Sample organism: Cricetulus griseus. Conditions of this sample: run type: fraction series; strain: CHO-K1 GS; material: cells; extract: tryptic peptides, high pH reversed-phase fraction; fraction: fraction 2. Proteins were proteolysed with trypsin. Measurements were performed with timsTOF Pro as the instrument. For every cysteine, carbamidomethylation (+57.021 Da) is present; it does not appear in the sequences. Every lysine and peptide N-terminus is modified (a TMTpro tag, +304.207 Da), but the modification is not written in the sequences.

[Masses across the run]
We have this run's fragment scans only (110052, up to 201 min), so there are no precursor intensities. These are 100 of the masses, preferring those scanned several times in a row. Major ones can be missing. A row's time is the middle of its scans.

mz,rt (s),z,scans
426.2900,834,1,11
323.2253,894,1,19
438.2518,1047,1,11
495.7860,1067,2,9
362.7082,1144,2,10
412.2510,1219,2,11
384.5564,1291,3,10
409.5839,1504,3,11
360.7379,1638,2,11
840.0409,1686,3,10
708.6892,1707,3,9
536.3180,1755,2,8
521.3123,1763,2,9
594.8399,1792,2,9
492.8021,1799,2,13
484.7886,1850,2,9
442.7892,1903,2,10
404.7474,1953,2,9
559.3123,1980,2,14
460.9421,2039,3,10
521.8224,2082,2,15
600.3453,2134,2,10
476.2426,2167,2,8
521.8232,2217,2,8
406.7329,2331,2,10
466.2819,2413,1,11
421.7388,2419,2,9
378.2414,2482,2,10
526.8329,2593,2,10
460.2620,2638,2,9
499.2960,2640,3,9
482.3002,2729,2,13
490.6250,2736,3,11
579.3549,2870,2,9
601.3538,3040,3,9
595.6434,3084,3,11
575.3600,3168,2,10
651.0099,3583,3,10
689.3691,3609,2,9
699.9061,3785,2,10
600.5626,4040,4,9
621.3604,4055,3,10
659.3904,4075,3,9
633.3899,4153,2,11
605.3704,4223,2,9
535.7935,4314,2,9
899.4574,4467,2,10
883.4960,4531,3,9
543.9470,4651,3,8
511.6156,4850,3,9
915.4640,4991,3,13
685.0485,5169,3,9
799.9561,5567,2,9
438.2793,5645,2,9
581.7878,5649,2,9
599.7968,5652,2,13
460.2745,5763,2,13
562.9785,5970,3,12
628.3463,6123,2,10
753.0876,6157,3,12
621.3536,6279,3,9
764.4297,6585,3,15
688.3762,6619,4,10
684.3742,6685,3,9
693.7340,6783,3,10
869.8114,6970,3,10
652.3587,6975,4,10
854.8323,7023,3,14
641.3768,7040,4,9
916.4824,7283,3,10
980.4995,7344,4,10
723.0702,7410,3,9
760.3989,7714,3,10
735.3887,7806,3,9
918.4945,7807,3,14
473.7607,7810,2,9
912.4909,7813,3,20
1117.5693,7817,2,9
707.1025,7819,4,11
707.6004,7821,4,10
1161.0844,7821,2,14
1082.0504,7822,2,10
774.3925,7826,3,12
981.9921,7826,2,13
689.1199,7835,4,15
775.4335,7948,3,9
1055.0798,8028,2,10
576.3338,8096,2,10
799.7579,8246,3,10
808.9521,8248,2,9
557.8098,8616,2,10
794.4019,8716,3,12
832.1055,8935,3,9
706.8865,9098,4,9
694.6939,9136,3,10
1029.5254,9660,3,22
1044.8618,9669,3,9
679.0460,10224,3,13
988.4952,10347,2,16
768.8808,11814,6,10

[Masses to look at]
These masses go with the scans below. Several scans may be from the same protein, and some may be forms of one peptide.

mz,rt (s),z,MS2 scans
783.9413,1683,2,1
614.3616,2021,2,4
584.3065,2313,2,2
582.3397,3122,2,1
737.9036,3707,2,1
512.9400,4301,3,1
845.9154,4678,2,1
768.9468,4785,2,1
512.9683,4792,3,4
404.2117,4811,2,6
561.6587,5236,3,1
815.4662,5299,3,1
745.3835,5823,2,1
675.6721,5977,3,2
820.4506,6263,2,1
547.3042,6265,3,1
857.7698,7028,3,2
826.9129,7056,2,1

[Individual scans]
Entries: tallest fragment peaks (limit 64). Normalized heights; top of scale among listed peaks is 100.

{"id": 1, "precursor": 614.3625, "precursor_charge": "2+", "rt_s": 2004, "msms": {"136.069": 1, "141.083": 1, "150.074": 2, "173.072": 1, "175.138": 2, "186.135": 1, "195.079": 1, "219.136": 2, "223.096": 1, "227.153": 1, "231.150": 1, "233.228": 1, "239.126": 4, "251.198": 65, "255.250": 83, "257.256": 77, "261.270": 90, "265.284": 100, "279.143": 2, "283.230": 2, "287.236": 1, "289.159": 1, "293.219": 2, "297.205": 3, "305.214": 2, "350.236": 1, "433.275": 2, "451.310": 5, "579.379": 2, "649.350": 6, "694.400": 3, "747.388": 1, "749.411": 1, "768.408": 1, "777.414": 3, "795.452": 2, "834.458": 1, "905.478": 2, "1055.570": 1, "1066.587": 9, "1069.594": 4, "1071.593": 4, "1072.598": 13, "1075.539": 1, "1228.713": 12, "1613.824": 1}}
Ion assignments: 579.379 [y3+], 694.400 [y4+], 649.350 [b4+], 777.414 [b6+], 834.458 [y6-H2O+], 749.411 [a6+], 305.214 [tag ion]
Putative peptide: AASDAGK (confidence 40%); else anything else (confidence 60%)

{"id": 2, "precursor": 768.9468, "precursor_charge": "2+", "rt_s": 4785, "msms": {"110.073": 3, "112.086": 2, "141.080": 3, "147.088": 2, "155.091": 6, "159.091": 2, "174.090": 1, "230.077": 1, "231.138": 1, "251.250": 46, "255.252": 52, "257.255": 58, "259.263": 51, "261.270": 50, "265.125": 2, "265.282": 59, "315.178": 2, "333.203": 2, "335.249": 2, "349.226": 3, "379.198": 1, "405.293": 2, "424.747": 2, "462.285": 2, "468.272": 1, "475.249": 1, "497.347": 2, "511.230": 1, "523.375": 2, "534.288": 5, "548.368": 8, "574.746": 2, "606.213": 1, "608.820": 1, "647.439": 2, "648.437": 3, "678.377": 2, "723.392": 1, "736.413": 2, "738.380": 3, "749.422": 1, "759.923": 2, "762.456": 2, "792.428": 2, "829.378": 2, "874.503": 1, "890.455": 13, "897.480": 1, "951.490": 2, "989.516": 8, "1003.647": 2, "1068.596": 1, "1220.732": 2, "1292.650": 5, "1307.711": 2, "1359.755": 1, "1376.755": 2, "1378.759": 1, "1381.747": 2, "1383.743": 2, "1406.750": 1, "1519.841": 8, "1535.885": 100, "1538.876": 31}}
Ion assignments: 548.368 [y2+], 647.439 [y3+], 762.456 [y4+], 534.288 [b2+], 890.455 [b5+], 989.516 [b6+]
Putative peptide: NDLQDVPK (confidence 90%)

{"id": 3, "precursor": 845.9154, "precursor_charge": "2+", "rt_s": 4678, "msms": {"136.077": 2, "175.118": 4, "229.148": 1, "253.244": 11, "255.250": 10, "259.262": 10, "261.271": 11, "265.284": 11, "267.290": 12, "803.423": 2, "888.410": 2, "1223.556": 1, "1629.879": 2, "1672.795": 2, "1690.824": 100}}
Ion assignments: 175.118 [y1+], 803.423 [y7+], 1223.556 [y11+], 888.410 [b5+], 1690.824 [p+], 136.077 [Y immonium]
Putative peptide: YMSSDTTSPELR (confidence 90%)

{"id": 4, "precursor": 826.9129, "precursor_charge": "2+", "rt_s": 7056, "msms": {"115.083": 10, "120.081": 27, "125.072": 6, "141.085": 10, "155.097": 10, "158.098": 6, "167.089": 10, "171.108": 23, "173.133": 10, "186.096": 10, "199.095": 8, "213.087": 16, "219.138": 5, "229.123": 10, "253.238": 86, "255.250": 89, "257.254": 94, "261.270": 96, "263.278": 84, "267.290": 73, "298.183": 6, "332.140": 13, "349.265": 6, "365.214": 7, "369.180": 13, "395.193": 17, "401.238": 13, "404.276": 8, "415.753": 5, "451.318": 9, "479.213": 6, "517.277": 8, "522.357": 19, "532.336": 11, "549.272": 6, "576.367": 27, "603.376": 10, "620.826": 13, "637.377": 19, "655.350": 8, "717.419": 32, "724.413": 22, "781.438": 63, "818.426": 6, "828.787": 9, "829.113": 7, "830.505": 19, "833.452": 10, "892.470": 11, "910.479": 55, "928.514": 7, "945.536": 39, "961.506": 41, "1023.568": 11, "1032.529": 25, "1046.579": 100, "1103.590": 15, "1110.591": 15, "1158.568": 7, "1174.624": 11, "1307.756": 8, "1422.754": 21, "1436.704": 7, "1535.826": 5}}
Ion assignments: 332.140 [y3+], 479.213 [y4+], 576.367 [b3+], 833.452 [b5+], 961.506 [b7+], 1032.529 [b8+], 1103.590 [b9+], 1174.624 [b10+], 120.081 [F immonium]
Putative peptide: ASLPCAGAAAFPTD (confidence 65%); else anything else (confidence 35%)

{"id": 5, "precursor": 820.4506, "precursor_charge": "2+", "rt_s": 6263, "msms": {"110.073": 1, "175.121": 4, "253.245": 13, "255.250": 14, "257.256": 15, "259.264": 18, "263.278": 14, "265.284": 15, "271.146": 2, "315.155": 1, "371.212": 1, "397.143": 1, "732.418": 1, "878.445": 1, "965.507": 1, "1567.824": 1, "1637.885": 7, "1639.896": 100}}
Ion assignments: 175.121 [y1+], 965.507 [y8+], 732.418 [b4+], 1639.896 [p+]
Putative peptide: EIQGISEQYLR (confidence 90%)

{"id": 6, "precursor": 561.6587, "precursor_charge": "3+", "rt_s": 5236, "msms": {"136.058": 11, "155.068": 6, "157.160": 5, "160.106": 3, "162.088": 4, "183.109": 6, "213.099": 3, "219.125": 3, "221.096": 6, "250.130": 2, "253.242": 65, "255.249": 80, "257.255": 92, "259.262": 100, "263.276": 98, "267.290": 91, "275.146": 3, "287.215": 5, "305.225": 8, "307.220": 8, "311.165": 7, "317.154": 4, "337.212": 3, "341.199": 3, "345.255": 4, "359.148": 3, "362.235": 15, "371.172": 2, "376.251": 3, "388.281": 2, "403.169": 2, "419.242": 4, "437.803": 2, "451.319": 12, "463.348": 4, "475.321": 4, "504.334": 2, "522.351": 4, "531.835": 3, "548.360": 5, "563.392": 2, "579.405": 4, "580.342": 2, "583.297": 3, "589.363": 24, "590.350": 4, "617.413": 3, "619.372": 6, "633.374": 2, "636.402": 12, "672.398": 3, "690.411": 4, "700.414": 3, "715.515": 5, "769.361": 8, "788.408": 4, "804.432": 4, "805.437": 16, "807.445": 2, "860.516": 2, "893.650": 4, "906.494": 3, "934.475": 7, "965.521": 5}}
Ion assignments: 451.319 [y1+], 636.402 [y3+], 362.235 [b1+], 475.321 [b2+], 589.363 [b3+], 690.411 [b4+], 805.437 [b5+], 934.475 [b6+], 619.372 [y3-NH3+], 860.516 [y5-H2O+], 672.398 [b4-H2O+], 788.408 [b5-NH3+]
Putative peptide: GLNTDELGQK (confidence 90%)

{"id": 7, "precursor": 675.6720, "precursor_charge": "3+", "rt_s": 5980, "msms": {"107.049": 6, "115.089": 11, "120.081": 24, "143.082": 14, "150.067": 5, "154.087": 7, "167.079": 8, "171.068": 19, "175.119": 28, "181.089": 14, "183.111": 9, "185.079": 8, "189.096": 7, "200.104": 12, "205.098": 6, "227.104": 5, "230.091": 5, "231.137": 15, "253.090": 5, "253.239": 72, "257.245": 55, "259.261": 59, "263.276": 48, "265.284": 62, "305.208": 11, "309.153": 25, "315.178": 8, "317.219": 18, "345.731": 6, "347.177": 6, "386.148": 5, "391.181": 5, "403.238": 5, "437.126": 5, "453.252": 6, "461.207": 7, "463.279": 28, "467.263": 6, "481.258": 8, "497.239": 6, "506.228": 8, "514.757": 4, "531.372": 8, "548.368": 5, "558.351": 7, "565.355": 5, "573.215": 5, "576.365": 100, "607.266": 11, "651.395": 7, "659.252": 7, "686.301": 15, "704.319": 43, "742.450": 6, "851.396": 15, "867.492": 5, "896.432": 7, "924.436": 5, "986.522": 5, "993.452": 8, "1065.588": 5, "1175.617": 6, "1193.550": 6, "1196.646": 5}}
Ion assignments: 175.119 [y1+], 506.228 [y4+], 607.266 [y5+], 704.319 [y6+], 851.396 [y7+], 993.452 [y9+], 497.239 [y9++], 463.279 [b2+], 576.365 [b3+], 686.301 [y6-H2O+], 558.351 [b3-H2O+], 548.368 [a3+], 200.104 [internal AGA], 386.148 [internal PCAG], 120.081 [F immonium]
Putative peptide: ASLPCAGAAAFPTDSER (confidence 99%)

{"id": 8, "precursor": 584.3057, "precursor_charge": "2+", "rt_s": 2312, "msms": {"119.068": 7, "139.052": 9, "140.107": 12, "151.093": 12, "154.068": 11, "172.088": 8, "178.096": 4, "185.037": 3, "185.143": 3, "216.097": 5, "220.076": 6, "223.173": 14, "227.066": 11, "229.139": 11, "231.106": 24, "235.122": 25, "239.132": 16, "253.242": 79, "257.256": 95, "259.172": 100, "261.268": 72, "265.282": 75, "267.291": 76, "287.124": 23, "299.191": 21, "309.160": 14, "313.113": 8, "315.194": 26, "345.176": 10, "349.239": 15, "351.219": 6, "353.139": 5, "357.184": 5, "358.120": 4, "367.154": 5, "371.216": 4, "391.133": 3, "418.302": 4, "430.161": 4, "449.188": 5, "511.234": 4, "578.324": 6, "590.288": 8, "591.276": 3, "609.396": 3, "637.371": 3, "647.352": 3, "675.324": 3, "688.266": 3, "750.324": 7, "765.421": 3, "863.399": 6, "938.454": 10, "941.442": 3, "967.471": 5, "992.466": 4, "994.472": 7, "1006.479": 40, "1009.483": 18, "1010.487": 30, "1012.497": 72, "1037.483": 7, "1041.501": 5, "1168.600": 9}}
Ion assignments: 590.288 [y5+], 750.324 [y6+], 418.302 [b1+], 578.324 [b2+], 357.184 [y3-H2O+], 367.154 [y6-NH3++], 647.352 [b3-H2O+], 637.371 [a3+]
Putative peptide: ICSQAER (confidence 80%); else anything else (confidence 20%)

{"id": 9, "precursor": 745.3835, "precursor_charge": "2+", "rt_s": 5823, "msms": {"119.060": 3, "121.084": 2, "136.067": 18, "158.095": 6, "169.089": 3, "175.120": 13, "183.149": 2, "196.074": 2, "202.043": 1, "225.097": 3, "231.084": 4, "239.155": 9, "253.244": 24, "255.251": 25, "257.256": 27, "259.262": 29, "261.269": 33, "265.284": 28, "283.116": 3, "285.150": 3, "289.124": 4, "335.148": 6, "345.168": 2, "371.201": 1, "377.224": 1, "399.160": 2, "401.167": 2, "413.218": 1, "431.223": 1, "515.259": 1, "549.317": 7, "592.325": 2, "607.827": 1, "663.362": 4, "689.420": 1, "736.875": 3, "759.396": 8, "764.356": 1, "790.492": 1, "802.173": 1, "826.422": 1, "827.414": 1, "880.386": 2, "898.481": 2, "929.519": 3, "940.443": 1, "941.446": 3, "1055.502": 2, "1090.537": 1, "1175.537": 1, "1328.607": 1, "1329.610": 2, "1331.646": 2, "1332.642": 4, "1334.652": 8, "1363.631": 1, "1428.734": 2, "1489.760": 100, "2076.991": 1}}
Ion assignments: 175.120 [y1+], 549.317 [y4+], 827.414 [y6+], 592.325 [b3+], 663.362 [b4+], 826.422 [b5+], 941.446 [b6+], 1055.502 [b7+], 158.095 [y1-NH3+], 736.875 [p-NH3++], 1489.760 [p+]
Putative peptide: SAEAYDNFLR (confidence 90%)

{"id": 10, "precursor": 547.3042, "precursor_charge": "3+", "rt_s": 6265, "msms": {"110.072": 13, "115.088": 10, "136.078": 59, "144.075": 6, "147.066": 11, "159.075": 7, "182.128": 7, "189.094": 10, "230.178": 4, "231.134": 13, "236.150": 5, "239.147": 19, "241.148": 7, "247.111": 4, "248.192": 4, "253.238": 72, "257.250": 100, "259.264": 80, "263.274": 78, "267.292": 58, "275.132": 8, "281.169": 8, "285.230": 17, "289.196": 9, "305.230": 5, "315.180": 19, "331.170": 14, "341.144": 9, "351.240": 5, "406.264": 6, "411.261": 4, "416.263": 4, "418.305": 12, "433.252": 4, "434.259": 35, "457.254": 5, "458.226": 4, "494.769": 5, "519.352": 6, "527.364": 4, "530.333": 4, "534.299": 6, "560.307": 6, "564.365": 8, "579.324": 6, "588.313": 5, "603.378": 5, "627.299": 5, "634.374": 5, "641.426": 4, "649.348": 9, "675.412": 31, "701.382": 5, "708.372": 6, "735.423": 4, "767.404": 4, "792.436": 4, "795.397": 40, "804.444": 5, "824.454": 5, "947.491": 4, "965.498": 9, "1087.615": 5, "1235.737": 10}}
Ion assignments: 579.324 [y4+], 708.372 [y5+], 795.397 [y6+], 965.498 [y8+], 434.259 [b1+], 675.412 [b3+], 947.491 [y8-H2O+], 406.264 [a1+], 519.352 [a2+], 458.226 [internal ISEQ], 136.078 [Y immonium]
Putative peptide: EIQGISEQYLR (confidence 98%)

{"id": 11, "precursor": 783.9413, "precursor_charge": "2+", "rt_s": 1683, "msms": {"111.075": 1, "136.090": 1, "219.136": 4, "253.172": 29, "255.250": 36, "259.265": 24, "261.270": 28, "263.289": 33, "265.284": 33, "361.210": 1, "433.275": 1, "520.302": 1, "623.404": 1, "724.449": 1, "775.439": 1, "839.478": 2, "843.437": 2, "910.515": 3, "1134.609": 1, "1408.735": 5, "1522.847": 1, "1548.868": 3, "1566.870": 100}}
Ion assignments: 623.404 [y3+], 724.449 [y4+], 839.478 [y5+], 910.515 [y6+], 1134.609 [y8+], 433.275 [b1+], 520.302 [b2+], 843.437 [b5+], 775.439 [p-NH3++], 1566.870 [p+]
Putative peptide: QSHADTATK (confidence 90%)

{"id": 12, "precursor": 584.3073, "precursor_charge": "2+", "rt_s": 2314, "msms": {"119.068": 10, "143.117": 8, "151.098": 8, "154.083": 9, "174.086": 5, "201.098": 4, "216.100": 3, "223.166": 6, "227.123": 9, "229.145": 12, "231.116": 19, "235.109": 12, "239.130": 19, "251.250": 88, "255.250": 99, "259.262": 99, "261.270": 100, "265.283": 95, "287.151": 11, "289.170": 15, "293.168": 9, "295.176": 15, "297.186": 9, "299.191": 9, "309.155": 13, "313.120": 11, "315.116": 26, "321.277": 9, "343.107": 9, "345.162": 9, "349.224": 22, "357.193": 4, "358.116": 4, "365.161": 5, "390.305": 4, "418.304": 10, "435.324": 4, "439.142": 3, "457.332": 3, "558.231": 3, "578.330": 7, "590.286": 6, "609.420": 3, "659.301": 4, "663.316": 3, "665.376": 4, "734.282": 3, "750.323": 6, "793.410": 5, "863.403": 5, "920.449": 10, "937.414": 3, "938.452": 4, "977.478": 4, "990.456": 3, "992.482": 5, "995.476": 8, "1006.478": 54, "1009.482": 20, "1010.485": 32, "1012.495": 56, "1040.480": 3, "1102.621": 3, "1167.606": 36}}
Ion assignments: 590.286 [y5+], 750.323 [y6+], 418.304 [b1+], 578.330 [b2+], 793.410 [b4+], 357.193 [y3-H2O+], 390.305 [a1+], 1167.606 [p+]
Putative peptide: ICSQAER (confidence 85%); else anything else (confidence 15%)

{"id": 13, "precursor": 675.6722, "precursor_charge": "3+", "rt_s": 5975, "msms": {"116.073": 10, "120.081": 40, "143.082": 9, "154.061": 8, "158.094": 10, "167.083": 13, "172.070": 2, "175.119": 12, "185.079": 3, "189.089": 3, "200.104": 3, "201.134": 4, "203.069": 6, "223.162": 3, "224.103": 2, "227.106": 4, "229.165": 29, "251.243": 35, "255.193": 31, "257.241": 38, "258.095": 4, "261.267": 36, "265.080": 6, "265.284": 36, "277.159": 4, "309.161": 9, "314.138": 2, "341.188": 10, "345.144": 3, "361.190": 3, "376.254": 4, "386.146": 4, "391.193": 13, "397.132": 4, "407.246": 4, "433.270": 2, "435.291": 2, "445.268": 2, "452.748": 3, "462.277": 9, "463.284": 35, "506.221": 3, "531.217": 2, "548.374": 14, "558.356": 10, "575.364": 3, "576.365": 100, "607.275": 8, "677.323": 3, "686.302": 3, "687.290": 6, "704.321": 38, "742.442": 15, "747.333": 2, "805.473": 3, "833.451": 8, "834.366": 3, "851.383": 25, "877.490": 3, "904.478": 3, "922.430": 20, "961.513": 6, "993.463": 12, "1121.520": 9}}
Same precursor as scan 7 and at about the same time. The peaks in common include scan 7's b2+, b3+, y1+, y4+, y5+, y6+, y7+ and y9+.
Ion assignments: 175.119 [y1+], 391.193 [y3+], 506.221 [y4+], 607.275 [y5+], 704.321 [y6+], 851.383 [y7+], 922.430 [y8+], 993.463 [y9+], 1121.520 [y11+], 376.254 [b1+], 463.284 [b2+], 576.365 [b3+], 833.451 [b5+], 904.478 [b6+], 961.513 [b7+], 158.094 [y1-NH3+], 686.302 [y6-H2O+], 687.290 [y6-NH3+], 834.366 [y7-NH3+], 445.268 [b2-H2O+], 558.356 [b3-H2O+], 435.291 [a2+], 548.374 [a3+], 143.082 [internal AA], 200.104 [internal AGA], 361.190 [internal AAAF], 386.146 [internal PCAG], 120.081 [F immonium]
Putative peptide: ASLPCAGAAAFPTDSER (confidence 99%)

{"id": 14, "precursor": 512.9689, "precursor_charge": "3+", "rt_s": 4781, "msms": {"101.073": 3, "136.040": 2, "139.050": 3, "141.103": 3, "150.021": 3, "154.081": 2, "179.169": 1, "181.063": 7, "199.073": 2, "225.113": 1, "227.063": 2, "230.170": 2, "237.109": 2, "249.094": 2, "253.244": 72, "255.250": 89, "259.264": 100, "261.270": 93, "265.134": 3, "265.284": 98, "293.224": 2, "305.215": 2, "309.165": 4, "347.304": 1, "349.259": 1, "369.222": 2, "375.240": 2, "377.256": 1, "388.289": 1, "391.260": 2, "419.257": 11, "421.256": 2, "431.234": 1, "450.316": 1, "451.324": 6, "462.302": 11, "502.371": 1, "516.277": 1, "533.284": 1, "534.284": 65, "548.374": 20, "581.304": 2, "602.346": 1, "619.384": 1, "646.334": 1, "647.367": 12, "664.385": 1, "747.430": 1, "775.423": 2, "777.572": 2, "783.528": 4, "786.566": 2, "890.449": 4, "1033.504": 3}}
Same neutral mass as scan 2, at another charge and at about the same time. Shared peaks include that scan's b2+, b5+ and y2+.
Ion assignments: 451.324 [y1+], 548.374 [y2+], 419.257 [b1+], 534.284 [b2+], 647.367 [b3+], 775.423 [b4+], 890.449 [b5+], 516.277 [b2-H2O+], 391.260 [a1+], 619.384 [a3+], 747.430 [a4+], 305.215 [tag ion]
Putative peptide: NDLQDVPK (confidence 99%)

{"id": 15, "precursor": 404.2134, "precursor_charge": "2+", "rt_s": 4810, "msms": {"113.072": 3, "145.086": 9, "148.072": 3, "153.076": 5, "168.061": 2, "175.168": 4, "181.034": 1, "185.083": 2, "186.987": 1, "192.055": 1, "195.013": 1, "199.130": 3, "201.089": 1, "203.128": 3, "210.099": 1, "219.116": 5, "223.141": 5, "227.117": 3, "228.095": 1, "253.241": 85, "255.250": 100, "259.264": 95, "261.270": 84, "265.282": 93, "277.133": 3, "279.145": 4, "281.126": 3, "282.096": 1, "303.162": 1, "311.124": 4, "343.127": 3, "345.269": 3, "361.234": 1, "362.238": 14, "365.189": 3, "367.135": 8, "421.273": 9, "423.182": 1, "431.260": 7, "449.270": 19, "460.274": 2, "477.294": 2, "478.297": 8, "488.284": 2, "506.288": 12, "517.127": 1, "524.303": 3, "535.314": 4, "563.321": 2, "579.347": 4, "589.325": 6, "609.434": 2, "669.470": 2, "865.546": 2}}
Ion assignments: none
Putative peptide: not identified

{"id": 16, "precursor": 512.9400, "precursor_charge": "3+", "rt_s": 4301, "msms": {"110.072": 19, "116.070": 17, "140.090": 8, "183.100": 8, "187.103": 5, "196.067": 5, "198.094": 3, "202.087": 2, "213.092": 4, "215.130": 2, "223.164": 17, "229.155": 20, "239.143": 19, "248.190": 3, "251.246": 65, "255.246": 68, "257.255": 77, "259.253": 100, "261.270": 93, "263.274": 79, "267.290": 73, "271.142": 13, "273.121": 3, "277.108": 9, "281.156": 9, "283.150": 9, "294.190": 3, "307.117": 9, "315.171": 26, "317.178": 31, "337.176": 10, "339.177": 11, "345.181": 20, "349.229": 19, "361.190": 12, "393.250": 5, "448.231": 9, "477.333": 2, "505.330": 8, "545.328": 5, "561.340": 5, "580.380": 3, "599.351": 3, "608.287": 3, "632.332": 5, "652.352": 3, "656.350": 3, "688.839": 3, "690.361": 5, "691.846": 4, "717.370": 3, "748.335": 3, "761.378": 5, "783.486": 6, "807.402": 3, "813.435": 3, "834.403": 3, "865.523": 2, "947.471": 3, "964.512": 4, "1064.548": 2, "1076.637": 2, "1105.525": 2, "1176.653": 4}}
Ion assignments: 361.190 [y3+], 632.332 [y6+], 761.378 [y7+], 947.471 [y8+], 1176.653 [b7+], 273.121 [y2-NH3+]
Putative peptide: REWESIAADR (confidence 90%)

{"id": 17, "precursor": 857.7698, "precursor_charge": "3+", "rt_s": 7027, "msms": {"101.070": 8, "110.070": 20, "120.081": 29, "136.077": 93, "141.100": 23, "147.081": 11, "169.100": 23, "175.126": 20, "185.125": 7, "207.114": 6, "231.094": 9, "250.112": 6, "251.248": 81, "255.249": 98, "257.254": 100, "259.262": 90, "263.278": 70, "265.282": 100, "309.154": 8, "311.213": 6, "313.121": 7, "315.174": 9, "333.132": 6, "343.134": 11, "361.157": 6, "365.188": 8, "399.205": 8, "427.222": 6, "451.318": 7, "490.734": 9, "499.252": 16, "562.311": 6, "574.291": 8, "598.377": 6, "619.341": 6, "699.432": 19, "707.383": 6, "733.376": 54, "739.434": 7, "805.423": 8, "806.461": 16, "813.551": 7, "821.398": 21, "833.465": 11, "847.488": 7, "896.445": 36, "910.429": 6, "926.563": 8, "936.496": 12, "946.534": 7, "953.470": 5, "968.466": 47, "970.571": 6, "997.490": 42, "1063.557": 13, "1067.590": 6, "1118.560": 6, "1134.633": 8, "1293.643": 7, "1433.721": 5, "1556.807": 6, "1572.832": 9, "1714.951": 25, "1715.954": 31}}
Ion assignments: 707.383 [y6+], 806.461 [y7+], 1063.557 [y9+], 1293.643 [y11+], 562.311 [b3+], 619.341 [b4+], 733.376 [b5+], 896.445 [b6+], 997.490 [b7+], 1556.807 [y14-H2O+], 968.466 [y17-NH3++], 101.070 [Q immonium], 136.077 [Y immonium]
Putative peptide: EAGGNYTPALTEQEVYAQVAR (confidence 90%)

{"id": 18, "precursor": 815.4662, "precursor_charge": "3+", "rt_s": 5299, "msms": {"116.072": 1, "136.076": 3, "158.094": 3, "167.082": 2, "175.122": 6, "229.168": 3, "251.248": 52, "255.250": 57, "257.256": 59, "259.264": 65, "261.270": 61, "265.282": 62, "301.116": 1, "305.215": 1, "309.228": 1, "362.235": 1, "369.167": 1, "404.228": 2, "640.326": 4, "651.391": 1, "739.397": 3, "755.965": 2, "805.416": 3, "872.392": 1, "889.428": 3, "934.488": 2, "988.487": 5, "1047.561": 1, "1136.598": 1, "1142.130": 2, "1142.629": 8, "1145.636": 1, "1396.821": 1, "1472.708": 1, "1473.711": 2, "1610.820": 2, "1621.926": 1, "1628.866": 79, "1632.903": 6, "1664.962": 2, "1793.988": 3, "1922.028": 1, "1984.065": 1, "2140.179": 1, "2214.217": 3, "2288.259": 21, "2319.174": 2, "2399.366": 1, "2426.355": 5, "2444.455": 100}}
Ion assignments: 651.391 [y3+], 755.965 [y8++], 362.235 [b1+], 934.488 [b6+], 1047.561 [b7+], 1664.962 [b10+], 1793.988 [b11+], 1621.926 [y9-H2O+], 305.215 [tag ion]
Putative peptide: GLNTDELGQKEEAK (confidence 90%)
Probably co-isolated: YGDVPCLDQTR/2 at m/z 814.41, with 404.228 [y3+], 640.326 [b3+], 739.397 [b4+], 988.487 [y8+]

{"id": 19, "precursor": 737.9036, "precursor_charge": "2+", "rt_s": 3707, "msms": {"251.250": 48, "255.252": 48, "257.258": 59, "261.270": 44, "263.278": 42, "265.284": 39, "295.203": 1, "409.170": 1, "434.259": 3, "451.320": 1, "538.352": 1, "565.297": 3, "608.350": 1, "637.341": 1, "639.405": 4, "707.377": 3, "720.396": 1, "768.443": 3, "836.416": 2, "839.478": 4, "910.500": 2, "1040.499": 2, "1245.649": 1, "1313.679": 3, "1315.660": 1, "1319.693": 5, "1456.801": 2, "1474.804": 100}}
Ion assignments: 451.320 [y1+], 538.352 [y2+], 639.405 [y3+], 768.443 [y4+], 839.478 [y5+], 434.259 [b1+], 565.297 [b2+], 707.377 [b4+], 836.416 [b5+], 1474.804 [p+]
Putative peptide: EMAAETSK (confidence 90%)

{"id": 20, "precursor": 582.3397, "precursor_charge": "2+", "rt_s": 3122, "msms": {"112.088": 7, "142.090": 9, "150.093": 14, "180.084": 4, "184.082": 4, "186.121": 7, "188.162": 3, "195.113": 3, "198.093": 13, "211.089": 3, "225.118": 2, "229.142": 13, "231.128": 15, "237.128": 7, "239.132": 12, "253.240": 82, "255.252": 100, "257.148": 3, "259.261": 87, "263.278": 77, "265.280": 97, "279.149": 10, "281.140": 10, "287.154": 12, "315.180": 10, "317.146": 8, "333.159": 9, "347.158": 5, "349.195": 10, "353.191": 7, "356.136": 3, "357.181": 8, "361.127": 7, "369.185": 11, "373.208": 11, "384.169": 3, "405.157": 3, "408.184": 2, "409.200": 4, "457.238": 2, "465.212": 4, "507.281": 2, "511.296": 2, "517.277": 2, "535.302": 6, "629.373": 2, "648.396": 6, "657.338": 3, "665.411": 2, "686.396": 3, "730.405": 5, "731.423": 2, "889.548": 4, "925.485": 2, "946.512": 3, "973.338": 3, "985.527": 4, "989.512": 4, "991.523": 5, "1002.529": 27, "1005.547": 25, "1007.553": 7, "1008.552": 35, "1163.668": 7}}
Ion assignments: 629.373 [y5+], 535.302 [b2+], 648.396 [b3+], 1163.668 [p+], 112.088 [R-NH3 immonium]
Putative peptide: ETLQNVR (confidence 80%); else anything else (confidence 20%)

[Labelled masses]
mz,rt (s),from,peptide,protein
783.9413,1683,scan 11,QSHADTATK,Eif4e
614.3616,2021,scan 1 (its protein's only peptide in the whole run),AASDAGK (only a guess),"Irx2, if the peptide is right (rests on one peptide)"
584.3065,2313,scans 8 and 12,ICSQAER,Sin3a
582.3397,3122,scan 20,ETLQNVR (uncertain),"Spartin (A0A061IPX9), if the peptide is right"
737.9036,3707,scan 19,EMAAETSK,Sin3a
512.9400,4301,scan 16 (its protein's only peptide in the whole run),REWESIAADR,RNA exonuclease 4 (A0A8C2LZG7) (rests on one peptide)
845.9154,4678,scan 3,YMSSDTTSPELR,Sin3a
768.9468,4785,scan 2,NDLQDVPK,Spartin (A0A061IPX9)
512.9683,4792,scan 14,NDLQDVPK,Spartin (A0A061IPX9)
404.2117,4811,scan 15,unknown,-
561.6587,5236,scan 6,GLNTDELGQK,Spartin (A0A061IPX9)
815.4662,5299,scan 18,GLNTDELGQKEEAK,Spartin (A0A061IPX9)
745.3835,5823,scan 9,SAEAYDNFLR,Sin3a
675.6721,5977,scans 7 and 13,ASLPCAGAAAFPTDSER,Atg4b
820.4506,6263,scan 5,EIQGISEQYLR,Xrn1
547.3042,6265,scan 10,EIQGISEQYLR,Xrn1
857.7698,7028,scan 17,EAGGNYTPALTEQEVYAQVAR,Sin3a
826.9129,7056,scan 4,ASLPCAGAAAFPTD (uncertain),"Atg4b, if the peptide is right"

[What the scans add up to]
- Scans 2, 6, 14 and 18: 3 peptides of Spartin (H671_1g1417, A0A061IPX9). These scans cover residues 30-43 and 105-112 of its 715 residues. Scan 20 may belong here too.
- Scans 3, 9, 12, 17 and 19: 5 peptides of Paired amphipathic helix protein Sin3a (Sin3a, G3H0F0). These scans cover residues 344-364, 477-486, 910-916, 1106-1117 and 1226-1233 of its 1274 residues. Scan 8 may belong here too.